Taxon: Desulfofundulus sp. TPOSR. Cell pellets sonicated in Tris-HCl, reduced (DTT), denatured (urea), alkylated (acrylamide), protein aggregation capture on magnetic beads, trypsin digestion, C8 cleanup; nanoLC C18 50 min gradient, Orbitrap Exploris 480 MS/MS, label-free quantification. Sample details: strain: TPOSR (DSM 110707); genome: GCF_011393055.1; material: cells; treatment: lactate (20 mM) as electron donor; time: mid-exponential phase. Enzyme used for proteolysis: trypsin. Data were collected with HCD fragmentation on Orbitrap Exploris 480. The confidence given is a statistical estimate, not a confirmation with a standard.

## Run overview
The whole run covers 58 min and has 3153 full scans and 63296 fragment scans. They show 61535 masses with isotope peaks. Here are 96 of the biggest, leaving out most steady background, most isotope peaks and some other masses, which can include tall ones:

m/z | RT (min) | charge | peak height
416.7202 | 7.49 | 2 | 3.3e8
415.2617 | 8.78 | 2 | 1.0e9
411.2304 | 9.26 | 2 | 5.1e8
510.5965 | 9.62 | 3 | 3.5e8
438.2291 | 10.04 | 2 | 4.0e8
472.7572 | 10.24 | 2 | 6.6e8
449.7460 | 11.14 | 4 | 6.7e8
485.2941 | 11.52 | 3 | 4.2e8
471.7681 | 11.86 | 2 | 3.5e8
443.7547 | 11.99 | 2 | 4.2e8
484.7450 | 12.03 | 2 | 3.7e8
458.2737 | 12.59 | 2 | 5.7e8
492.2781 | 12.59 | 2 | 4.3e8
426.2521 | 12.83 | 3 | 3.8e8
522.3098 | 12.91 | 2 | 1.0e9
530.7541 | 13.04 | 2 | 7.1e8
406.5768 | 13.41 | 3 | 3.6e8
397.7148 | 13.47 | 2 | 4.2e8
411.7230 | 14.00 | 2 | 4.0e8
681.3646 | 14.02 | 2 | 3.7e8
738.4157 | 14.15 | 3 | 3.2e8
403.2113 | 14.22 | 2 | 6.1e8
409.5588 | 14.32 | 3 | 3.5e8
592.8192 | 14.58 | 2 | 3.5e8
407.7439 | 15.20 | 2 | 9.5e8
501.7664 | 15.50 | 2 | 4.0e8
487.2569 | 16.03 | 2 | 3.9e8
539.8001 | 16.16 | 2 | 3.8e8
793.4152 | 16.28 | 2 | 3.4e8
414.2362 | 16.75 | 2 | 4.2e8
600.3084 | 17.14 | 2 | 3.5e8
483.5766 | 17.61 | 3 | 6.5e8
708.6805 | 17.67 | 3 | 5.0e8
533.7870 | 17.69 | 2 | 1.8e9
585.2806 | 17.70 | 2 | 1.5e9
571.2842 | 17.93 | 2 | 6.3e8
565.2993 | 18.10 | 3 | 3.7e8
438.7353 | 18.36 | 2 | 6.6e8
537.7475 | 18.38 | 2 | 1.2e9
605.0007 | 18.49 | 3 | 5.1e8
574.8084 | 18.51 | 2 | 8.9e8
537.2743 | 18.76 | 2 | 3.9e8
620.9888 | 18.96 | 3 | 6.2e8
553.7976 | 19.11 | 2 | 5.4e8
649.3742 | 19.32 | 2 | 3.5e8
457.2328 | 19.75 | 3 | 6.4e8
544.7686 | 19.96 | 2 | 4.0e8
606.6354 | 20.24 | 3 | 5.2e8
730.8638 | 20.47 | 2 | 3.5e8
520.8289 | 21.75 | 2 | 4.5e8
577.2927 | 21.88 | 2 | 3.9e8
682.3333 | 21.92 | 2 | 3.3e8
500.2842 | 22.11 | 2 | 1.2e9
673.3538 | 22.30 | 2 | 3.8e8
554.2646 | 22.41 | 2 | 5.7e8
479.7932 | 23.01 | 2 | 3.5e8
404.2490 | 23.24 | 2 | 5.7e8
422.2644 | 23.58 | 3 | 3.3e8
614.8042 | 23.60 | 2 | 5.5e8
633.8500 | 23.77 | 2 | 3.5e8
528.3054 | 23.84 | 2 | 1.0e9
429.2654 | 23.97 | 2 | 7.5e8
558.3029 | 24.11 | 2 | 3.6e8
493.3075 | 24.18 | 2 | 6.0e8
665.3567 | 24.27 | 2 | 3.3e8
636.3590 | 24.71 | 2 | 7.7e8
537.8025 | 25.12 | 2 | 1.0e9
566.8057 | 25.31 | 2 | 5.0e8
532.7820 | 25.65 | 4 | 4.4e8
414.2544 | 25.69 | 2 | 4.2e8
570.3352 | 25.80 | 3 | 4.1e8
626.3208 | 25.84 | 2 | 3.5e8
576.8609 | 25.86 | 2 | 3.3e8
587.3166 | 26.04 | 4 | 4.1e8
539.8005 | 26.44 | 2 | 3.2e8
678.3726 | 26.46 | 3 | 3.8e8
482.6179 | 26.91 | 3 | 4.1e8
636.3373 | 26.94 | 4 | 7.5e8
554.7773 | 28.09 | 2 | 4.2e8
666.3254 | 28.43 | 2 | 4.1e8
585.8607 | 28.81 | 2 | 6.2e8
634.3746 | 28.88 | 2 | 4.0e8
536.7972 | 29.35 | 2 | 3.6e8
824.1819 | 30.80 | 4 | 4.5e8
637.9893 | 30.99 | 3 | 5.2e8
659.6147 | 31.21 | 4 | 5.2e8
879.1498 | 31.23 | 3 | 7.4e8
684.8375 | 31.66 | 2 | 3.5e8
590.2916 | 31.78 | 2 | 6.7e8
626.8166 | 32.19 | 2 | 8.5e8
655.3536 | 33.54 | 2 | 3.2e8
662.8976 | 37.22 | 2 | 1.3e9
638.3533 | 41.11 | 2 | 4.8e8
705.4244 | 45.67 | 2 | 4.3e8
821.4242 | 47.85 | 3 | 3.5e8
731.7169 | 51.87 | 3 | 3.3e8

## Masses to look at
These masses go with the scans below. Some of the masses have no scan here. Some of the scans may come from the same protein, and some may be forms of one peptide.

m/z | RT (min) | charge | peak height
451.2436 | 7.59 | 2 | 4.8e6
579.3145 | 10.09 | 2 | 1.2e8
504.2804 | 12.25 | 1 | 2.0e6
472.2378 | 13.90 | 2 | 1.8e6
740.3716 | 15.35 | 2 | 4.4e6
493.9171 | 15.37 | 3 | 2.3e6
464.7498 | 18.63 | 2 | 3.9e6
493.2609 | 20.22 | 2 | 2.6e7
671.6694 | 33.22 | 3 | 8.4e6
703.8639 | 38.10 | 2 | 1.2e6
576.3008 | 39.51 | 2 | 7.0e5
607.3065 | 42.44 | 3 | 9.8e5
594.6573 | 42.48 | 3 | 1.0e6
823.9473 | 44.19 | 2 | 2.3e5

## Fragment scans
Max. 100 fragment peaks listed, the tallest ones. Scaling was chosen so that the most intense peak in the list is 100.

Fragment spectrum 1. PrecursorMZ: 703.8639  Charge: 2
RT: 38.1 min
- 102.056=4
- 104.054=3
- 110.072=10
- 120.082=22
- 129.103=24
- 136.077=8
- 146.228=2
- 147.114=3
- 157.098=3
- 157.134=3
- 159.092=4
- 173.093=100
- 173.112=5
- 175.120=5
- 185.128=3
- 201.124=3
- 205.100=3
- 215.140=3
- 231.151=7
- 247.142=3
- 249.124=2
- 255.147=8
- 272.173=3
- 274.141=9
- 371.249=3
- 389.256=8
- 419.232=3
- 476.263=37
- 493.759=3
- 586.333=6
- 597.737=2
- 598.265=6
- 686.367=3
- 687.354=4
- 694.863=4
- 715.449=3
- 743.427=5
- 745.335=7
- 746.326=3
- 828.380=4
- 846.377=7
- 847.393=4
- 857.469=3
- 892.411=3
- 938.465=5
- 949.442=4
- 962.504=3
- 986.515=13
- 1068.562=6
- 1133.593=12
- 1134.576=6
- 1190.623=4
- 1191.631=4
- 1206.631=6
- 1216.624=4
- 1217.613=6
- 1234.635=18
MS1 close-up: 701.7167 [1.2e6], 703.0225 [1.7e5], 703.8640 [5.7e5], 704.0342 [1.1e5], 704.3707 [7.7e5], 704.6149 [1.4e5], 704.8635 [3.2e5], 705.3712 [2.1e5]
Likeliest peptide: KIFPAWNEFTPG
Estimated probability: 99%
From: Indolepyruvate oxidoreductase subunit IorA (SAMN02745219_02830, A0A1M6KAT7, Desulfofundulus thermosubterraneus)
What each peak is:
ion	m/z
imm. E	102.056
imm. F	120.082
imm. W	159.092
y2	173.093
FT internal	249.124
y3	274.141
b3-H2O	371.249
b3	389.256
b8^2+	493.759
PAWNE internal	598.265
precursor-H2O^2+	694.863
b6	743.427
PAWNEF internal	745.335
b7	857.469
b8	986.515
b9	1133.593
a10	1206.631
b10-H2O	1216.624
b10-NH3	1217.613
b10	1234.635

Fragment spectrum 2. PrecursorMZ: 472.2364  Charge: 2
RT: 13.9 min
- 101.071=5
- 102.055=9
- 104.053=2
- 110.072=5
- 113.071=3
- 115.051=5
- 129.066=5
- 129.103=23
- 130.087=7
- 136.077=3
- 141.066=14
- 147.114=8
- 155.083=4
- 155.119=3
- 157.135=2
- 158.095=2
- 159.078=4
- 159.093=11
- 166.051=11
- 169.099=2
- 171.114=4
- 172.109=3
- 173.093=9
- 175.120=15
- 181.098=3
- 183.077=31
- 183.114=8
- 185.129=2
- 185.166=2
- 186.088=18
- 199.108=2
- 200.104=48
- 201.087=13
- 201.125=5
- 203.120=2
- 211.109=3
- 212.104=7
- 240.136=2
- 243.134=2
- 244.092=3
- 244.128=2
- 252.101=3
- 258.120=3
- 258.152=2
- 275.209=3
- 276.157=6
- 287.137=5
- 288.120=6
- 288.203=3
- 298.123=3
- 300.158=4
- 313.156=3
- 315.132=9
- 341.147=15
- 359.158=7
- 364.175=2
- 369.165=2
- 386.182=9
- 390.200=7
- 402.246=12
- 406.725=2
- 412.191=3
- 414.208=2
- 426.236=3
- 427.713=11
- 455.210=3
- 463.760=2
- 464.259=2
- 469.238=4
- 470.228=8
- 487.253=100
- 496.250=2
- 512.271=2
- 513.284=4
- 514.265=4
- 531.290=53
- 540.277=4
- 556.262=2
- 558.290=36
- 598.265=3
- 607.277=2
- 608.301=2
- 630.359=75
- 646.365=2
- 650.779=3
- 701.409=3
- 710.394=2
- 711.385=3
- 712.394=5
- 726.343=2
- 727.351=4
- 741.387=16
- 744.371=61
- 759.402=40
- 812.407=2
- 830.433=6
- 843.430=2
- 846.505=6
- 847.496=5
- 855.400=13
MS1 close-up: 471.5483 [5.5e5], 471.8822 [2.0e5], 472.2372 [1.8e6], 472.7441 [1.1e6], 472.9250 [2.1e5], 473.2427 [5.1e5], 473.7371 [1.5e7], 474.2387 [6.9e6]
Likeliest peptide: AQWAPNEK
Estimated probability: 98%
From: Indolepyruvate oxidoreductase subunit IorA (SAMN02745219_02830, A0A1M6KAT7, Desulfofundulus thermosubterraneus)
What each peak is:
ion	m/z
imm. Q	101.071
imm. E	102.055
y1-H2O	129.103
y1-NH3	130.087
y1	147.114
imm. W	159.093
AP internal	169.099
a2	172.109
b2-NH3	183.077
b2	200.104
PN internal	212.104
NE internal	244.092
y4^2+	244.128
y2	276.157
PNE internal	341.147
y6-NH3^2+	364.175
b3	386.182
y3	390.200
y7-H2O^2+	427.713
y4-H2O	469.238
y4-NH3	470.228
y4	487.253
y5-H2O	540.277
y5	558.290
y6-NH3	727.351
y6	744.371
y7-NH3	855.400

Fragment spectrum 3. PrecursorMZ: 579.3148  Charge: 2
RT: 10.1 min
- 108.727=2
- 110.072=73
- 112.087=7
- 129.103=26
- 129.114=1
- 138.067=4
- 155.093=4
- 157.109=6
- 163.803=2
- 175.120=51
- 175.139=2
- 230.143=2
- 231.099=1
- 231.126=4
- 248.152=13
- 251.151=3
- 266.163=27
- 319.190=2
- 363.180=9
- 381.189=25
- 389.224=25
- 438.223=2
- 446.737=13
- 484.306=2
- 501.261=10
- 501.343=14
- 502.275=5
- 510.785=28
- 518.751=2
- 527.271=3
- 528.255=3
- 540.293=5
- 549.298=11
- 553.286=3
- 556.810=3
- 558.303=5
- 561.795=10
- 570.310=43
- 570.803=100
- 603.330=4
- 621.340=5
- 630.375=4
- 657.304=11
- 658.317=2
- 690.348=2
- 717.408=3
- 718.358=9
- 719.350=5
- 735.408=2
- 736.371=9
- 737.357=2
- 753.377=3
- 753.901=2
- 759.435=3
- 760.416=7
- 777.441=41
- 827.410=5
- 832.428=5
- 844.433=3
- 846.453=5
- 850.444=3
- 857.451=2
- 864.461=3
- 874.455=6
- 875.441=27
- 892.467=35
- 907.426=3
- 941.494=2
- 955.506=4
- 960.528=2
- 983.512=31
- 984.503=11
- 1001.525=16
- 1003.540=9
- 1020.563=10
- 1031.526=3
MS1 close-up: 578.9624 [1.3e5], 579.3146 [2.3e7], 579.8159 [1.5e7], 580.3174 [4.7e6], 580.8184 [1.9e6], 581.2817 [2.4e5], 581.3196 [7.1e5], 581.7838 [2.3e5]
Likeliest peptide: not identified

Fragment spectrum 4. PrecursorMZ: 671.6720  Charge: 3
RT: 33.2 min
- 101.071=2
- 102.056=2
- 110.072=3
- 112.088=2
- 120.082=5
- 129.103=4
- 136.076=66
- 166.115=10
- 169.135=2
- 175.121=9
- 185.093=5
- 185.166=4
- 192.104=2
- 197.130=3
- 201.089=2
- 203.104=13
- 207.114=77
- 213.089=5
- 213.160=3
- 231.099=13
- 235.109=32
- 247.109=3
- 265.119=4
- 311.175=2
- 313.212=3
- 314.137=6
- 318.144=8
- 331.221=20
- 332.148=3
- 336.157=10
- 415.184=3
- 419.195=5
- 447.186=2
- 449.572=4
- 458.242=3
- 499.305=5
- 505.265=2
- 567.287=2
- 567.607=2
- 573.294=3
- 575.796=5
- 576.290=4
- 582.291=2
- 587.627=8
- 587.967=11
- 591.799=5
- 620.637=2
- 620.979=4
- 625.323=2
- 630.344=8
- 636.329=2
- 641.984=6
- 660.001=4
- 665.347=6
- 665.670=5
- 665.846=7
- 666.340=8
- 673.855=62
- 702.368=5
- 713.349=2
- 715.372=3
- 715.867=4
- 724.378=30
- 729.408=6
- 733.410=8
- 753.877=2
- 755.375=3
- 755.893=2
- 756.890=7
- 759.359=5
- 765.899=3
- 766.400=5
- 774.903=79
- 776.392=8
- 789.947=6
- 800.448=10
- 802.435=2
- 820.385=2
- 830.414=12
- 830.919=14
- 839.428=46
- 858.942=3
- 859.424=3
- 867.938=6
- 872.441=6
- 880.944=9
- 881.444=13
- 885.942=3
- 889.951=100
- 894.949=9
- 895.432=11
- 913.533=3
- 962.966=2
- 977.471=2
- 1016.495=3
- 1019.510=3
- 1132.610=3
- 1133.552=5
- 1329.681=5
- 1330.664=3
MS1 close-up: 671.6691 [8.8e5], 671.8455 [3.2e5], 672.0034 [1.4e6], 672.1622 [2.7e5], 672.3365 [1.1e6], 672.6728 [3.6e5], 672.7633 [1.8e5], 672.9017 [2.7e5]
Likeliest peptide: AYTETTPVNFISWGDRR
Estimated probability: 99%
From: Indolepyruvate oxidoreductase subunit IorA (SAMN02745219_02830, A0A1M6KAT7, Desulfofundulus thermosubterraneus)
What each peak is:
ion	m/z
imm. E	102.056
imm. R-NH3	112.088
imm. F	120.082
imm. Y	136.076
y2^2+	166.115
PV-CO internal	169.135
y1	175.121
TT-H2O internal	185.093
PV internal	197.130
TT internal	203.104
a2	207.114
TE-H2O internal	213.089
TE internal	231.099
b2	235.109
YT-H2O internal	247.109
YT internal	265.119
PVN internal	311.175
y2-H2O	313.212
TET-H2O internal	314.137
b3-H2O	318.144
y2	331.221
TET internal	332.148
b3	336.157
b4-H2O	447.186
PVNF internal	458.242
y9-NH3^2+	567.287
y9^2+	575.796
y10^2+	625.323
y11-NH3^2+	665.347
precursor-H2O^3+	665.670
y11-NH3^2+ 13C	665.846
y11^2+	673.855
y12-H2O^2+	715.372
y12-NH3^2+	715.867
y12^2+	724.378
y6-NH3	759.359
y13-H2O^2+	765.899
y13-NH3^2+	766.400
y13^2+	774.903
y6	776.392
y14-H2O^2+	830.414
y14-NH3^2+	830.919
y14^2+	839.428
y7-NH3	872.441
y15-H2O^2+	880.944
y15-NH3^2+	881.444
y15^2+	889.951
y16-NH3^2+	962.966
b9	977.471
y8-NH3	1019.510
y9-NH3	1133.552
y11-NH3	1329.681

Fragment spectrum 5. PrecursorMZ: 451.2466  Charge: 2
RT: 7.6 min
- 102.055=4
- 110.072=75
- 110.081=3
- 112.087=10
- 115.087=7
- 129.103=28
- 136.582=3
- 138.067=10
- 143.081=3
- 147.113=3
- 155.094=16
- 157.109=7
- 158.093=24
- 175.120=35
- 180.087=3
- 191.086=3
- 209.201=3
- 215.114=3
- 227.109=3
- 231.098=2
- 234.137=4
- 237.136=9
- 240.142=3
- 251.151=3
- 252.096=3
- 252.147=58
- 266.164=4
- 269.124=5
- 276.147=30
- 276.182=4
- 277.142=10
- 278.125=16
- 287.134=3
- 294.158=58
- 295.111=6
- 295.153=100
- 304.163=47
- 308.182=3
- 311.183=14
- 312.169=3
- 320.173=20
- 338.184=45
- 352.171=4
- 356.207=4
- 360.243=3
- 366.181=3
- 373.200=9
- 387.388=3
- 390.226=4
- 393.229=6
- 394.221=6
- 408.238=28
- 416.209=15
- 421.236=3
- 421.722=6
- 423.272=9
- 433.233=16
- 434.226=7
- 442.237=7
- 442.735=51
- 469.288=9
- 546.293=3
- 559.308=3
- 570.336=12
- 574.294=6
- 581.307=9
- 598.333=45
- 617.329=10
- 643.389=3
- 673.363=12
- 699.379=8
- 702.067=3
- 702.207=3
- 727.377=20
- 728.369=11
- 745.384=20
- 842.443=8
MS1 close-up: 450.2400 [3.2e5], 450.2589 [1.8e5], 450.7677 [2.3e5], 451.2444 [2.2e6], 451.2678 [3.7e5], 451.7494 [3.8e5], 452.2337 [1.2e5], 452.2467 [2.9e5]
Likeliest peptide: RQALEER
Estimated probability: 99%
From: Indolepyruvate oxidoreductase subunit IorA (SAMN02745219_02830, A0A1M6KAT7, Desulfofundulus thermosubterraneus)
What each peak is:
ion	m/z
imm. E	102.055
imm. R-NH3	112.087
y1-H2O	157.109
y1-NH3	158.093
y1	175.120
y2-NH3	287.134
y2	304.163
b3	356.207
y6^2+	373.200
precursor-H2O^2+	442.237
precursor-NH3^2+	442.735
b4	469.288
y4	546.293
a5	570.336
b5-NH3	581.307
b5	598.333
y5	617.329
a6	699.379
b6	727.377
y6-NH3	728.369
y6	745.384

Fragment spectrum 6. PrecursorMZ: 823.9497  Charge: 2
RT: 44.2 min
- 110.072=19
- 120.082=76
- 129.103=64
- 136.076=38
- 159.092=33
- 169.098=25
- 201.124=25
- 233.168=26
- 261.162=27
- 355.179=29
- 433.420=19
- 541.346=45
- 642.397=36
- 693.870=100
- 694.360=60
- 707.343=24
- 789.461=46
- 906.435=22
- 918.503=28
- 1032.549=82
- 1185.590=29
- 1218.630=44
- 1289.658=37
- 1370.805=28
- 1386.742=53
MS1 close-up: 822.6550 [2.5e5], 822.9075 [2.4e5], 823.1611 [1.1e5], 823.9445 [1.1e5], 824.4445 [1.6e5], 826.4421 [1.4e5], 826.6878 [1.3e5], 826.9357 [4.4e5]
Likeliest peptide: IFPAWNEFTPGLVR
Estimated probability: 90%
From: Indolepyruvate oxidoreductase subunit IorA (SAMN02745219_02830, A0A1M6KAT7, Desulfofundulus thermosubterraneus)
What each peak is:
ion	m/z
imm. F	120.082
imm. W	159.092
PA internal	169.098
a2	233.168
b2	261.162
PAW internal	355.179
y5	541.346
y6	642.397
y12^2+	693.870
y7	789.461
y8	918.503
y9	1032.549
b10-H2O	1185.590
y10	1218.630
y11	1289.658
y12	1386.742

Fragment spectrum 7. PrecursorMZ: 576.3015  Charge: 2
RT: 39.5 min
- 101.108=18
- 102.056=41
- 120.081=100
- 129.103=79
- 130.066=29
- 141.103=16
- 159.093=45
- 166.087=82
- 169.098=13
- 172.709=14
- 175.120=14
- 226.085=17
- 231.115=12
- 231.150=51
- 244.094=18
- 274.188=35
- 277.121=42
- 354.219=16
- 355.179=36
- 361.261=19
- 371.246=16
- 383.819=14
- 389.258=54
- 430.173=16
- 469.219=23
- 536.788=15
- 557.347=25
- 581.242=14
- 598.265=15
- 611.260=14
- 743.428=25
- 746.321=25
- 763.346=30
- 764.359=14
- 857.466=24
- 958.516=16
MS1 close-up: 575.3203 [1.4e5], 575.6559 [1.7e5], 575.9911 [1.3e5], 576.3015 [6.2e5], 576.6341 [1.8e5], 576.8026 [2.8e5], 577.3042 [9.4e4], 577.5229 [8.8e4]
Relative to scan 1, this peptide measures about 255.12 Da lighter. Shared peaks include that scan's b3, b6 and b7.
Likeliest peptide: KIFPAWNEF
Estimated probability: 99%
From: Indolepyruvate oxidoreductase subunit IorA (SAMN02745219_02830, A0A1M6KAT7, Desulfofundulus thermosubterraneus)
What each peak is:
ion	m/z
a1	101.108
imm. E	102.056
imm. F	120.081
PA-CO internal	141.103
imm. W	159.093
y1	166.087
PA internal	169.098
NE-H2O internal	226.085
NE internal	244.094
y2-H2O	277.121
PAW internal	355.179
a3	361.261
b3-H2O	371.246
b3	389.258
WNE internal	430.173
PAWN internal	469.219
b5	557.347
PAWNE internal	598.265
b6	743.428
y6-NH3	746.321
y6	763.346
b7	857.466

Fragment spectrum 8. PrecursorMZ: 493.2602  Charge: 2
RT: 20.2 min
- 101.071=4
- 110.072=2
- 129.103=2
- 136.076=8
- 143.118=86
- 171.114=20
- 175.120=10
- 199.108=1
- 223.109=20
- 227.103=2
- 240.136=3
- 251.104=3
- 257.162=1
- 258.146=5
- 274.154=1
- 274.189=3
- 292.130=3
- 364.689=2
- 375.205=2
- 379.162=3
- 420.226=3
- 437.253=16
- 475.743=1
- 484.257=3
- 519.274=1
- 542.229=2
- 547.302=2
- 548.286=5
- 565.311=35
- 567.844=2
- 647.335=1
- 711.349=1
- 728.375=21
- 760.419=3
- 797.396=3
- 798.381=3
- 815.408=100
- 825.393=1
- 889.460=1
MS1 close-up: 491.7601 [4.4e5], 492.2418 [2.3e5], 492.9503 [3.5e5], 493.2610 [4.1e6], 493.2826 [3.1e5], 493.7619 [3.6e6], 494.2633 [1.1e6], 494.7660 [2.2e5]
Likeliest peptide: GISYQYVR
Estimated probability: 99%
From: Indolepyruvate oxidoreductase subunit IorA (SAMN02745219_02830, A0A1M6KAT7, Desulfofundulus thermosubterraneus)
What each peak is:
ion	m/z
imm. Q	101.071
imm. Y	136.076
a2	143.118
b2	171.114
y1	175.120
SY-CO internal	223.109
b3-H2O	240.136
SY internal	251.104
y2-NH3	257.162
b3	258.146
y2	274.189
YQ internal	292.130
y5^2+	364.689
SYQ internal	379.162
y3-NH3	420.226
y3	437.253
precursor-H2O^2+	484.257
SYQY internal	542.229
y4-H2O	547.302
y4-NH3	548.286
y4	565.311
y5-NH3	711.349
y5	728.375
y6-H2O	797.396
y6-NH3	798.381
y6	815.408

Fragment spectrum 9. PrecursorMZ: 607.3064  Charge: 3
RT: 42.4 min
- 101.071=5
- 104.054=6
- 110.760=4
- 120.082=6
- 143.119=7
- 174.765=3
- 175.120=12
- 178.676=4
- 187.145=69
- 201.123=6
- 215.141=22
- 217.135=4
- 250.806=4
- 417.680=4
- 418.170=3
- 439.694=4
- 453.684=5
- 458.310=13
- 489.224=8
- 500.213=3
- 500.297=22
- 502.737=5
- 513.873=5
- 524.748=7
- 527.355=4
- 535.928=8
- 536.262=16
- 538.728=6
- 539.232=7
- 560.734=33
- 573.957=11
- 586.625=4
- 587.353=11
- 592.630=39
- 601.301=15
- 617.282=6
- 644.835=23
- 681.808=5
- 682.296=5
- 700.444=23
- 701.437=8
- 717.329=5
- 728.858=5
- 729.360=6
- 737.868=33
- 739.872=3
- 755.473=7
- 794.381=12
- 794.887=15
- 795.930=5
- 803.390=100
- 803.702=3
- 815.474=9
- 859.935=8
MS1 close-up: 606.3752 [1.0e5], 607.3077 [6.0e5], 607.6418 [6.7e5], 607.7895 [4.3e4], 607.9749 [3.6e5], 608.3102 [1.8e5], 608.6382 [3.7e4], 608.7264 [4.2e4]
Likeliest peptide: TLMGEPAPAVDLEALVR + a calcium ion in place of two protons (+37.947 Da) (site open)
Estimated probability: 90%
From: Indolepyruvate oxidoreductase subunit IorA (SAMN02745219_02830, A0A1M6KAT7, Desulfofundulus thermosubterraneus)
What each peak is:
ion	m/z
imm. M	104.054
y1	175.120
a2	187.145
b2	215.141
y4	458.310
y15^3+	535.928
y5	587.353
precursor-H2O^3+	601.301
y6	700.444
y14-H2O^2+	728.858
y14-NH3^2+	729.360
y14^2+	737.868
y15-H2O^2+	794.381
y15-NH3^2+	794.887
y15^2+	803.390
y7	815.474
y16^2+	859.935

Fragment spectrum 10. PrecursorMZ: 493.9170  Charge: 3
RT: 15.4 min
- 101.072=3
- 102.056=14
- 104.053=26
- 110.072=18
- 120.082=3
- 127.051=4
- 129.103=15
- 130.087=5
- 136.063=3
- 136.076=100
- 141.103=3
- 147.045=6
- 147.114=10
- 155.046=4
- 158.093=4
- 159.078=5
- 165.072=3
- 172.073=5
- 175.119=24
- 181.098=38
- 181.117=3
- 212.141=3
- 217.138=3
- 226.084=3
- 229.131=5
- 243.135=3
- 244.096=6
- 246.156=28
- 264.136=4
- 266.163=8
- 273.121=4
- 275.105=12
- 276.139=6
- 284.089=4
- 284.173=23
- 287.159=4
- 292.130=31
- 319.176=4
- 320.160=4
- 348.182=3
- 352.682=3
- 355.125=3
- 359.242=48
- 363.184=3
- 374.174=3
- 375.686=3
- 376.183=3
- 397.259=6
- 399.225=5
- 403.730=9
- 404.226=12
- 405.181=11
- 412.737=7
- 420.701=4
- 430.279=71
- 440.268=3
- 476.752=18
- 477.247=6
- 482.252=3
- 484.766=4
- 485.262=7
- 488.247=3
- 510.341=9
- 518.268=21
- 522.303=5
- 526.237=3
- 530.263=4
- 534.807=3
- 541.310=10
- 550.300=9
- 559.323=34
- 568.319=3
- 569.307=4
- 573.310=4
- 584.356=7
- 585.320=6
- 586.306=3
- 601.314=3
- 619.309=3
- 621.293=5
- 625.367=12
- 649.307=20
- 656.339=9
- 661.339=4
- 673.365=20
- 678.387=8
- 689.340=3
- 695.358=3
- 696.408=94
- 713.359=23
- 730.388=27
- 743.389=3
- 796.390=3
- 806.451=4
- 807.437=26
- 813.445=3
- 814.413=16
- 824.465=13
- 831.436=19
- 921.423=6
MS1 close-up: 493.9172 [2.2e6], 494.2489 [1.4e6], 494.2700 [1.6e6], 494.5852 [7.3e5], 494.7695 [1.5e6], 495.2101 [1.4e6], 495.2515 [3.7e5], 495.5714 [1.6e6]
Likeliest peptide: M(+15.99)KELMTGNEAIAR
Estimated probability: 99%
From: Indolepyruvate oxidoreductase subunit IorA (SAMN02745219_02830, A0A1M6KAT7, Desulfofundulus thermosubterraneus)
What each peak is:
ion	m/z
imm. E	102.056
imm. M	104.053
y1-NH3	158.093
y1	175.119
b2-CH4SO	212.141
y2-NH3	229.131
y2	246.156
TGN internal	273.121
b2	276.139
y3	359.242
ELM internal	374.174
b3	405.181
y4	430.279
b4	518.268
y5-H2O	541.310
y5	559.323
b5	649.307
y6-NH3	656.339
y6	673.365
y7-NH3	713.359
y7	730.388
y8-NH3	814.413
y8	831.436
b8	921.423
Probably mixed in: YQADLLHK, charge 2, m/z 494.27; its peaks: y1 147.114, y2 284.173, b2 292.130, y3 397.259, y4 510.341, y5 625.367, y6 696.408, y7 824.465

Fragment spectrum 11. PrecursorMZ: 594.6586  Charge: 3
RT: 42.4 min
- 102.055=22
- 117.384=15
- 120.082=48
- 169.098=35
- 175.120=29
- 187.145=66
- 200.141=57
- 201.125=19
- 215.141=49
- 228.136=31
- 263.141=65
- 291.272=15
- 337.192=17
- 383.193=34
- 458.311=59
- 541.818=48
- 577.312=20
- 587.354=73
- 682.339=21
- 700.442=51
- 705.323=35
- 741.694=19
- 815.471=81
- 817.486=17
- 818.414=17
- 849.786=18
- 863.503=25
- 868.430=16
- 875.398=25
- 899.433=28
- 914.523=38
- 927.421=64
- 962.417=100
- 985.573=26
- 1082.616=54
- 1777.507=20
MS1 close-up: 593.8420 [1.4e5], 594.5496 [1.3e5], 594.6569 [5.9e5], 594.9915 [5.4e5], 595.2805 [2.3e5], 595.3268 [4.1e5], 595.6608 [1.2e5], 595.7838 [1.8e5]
Against scan 9, this peptide measures about 37.94 Da lighter. Shared peaks include scan 9's b2, y1, y4, y5, y6 and y7.
Likeliest peptide: TLMGEPAPAVDLEALVR
Estimated probability: 99%
From: Indolepyruvate oxidoreductase subunit IorA (SAMN02745219_02830, A0A1M6KAT7, Desulfofundulus thermosubterraneus)
What each peak is:
ion	m/z
imm. E	102.055
PA internal	169.098
y1	175.120
a2	187.145
b2	215.141
PAVD internal	383.193
y4	458.311
y10^2+	541.818
y5	587.354
y6	700.442
y7	815.471
b9	868.430
y9	985.573
y10	1082.616

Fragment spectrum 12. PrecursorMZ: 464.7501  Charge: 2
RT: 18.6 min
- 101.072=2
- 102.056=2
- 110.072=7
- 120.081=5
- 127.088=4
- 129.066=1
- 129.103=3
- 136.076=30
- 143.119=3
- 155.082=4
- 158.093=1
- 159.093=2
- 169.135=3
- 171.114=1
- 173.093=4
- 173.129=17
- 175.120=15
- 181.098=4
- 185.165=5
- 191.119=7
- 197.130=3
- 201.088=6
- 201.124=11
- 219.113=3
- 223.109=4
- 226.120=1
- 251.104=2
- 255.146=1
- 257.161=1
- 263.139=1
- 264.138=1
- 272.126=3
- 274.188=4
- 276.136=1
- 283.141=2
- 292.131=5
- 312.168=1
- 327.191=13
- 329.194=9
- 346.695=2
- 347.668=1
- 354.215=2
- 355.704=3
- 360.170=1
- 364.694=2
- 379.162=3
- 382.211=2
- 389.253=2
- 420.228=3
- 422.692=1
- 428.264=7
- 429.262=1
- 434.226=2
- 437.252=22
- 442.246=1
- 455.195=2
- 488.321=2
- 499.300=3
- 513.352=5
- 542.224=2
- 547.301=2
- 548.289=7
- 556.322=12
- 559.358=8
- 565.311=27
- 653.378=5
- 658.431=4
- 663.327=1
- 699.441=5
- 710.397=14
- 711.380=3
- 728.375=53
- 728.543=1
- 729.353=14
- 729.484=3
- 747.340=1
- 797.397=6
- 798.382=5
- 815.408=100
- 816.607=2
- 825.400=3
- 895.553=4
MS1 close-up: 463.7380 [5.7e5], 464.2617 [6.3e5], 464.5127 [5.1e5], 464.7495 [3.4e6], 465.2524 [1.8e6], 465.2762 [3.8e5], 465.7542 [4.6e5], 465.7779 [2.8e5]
Compared with scan 8, the neutral mass is about 57.02 Da lighter. Shared peaks include that scan's y1, y2, y3, y4, y5, y5^2+ and y6. Moved by the same mass: that scan's b3 to 201.124 (b2 here).
Likeliest peptide: ISYQYVR
Estimated probability: 99%
From: Indolepyruvate oxidoreductase subunit IorA (SAMN02745219_02830, A0A1M6KAT7, Desulfofundulus thermosubterraneus)
What each peak is:
ion	m/z
imm. Q	101.072
imm. Y	136.076
y1-NH3	158.093
a2	173.129
y1	175.120
b2	201.124
SY-CO internal	223.109
SY internal	251.104
y2-NH3	257.161
YV internal	263.139
y2	274.188
YQ internal	292.131
y5^2+	364.694
SYQ internal	379.162
y3-NH3	420.228
y3	437.252
YQY internal	455.195
SYQY internal	542.224
y4-H2O	547.301
y4-NH3	548.289
y4	565.311
y5	728.375
y6-H2O	797.397
y6-NH3	798.382
y6	815.408

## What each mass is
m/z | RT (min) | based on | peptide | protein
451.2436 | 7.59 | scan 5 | RQALEER | Indolepyruvate oxidoreductase subunit IorA (A0A1M6KAT7)
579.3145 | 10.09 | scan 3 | unknown | -
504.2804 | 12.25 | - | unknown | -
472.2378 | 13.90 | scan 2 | AQWAPNEK | Indolepyruvate oxidoreductase subunit IorA (A0A1M6KAT7)
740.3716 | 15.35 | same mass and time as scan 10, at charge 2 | M(+15.99)KELMTGNEAIAR | Indolepyruvate oxidoreductase subunit IorA (A0A1M6KAT7)
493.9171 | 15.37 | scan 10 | M(+15.99)KELMTGNEAIAR | Indolepyruvate oxidoreductase subunit IorA (A0A1M6KAT7)
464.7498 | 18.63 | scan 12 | ISYQYVR | Indolepyruvate oxidoreductase subunit IorA (A0A1M6KAT7)
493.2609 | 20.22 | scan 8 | GISYQYVR | Indolepyruvate oxidoreductase subunit IorA (A0A1M6KAT7)
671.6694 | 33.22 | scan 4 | AYTETTPVNFISWGDRR | Indolepyruvate oxidoreductase subunit IorA (A0A1M6KAT7)
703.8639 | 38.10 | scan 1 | KIFPAWNEFTPG | Indolepyruvate oxidoreductase subunit IorA (A0A1M6KAT7)
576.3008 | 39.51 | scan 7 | KIFPAWNEF | Indolepyruvate oxidoreductase subunit IorA (A0A1M6KAT7)
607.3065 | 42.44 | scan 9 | TLMGEPAPAVDLEALVR and a calcium ion in place of two protons (+37.947 Da), position not fixed by the fragments | Indolepyruvate oxidoreductase subunit IorA (A0A1M6KAT7)
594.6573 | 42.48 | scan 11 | TLMGEPAPAVDLEALVR | Indolepyruvate oxidoreductase subunit IorA (A0A1M6KAT7)
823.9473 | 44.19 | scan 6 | IFPAWNEFTPGLVR | Indolepyruvate oxidoreductase subunit IorA (A0A1M6KAT7)

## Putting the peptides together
- Scans 1, 2, 4, 5, 6, 7, 8, 9, 10, 11 and 12: 10 peptides of Indolepyruvate oxidoreductase subunit IorA (SAMN02745219_02830, A0A1M6KAT7, Desulfofundulus thermosubterraneus). These scans cover residues 1-13, 46-53, 200-206, 212-228, 235-242, 299-313 and 472-488 of its 597 residues.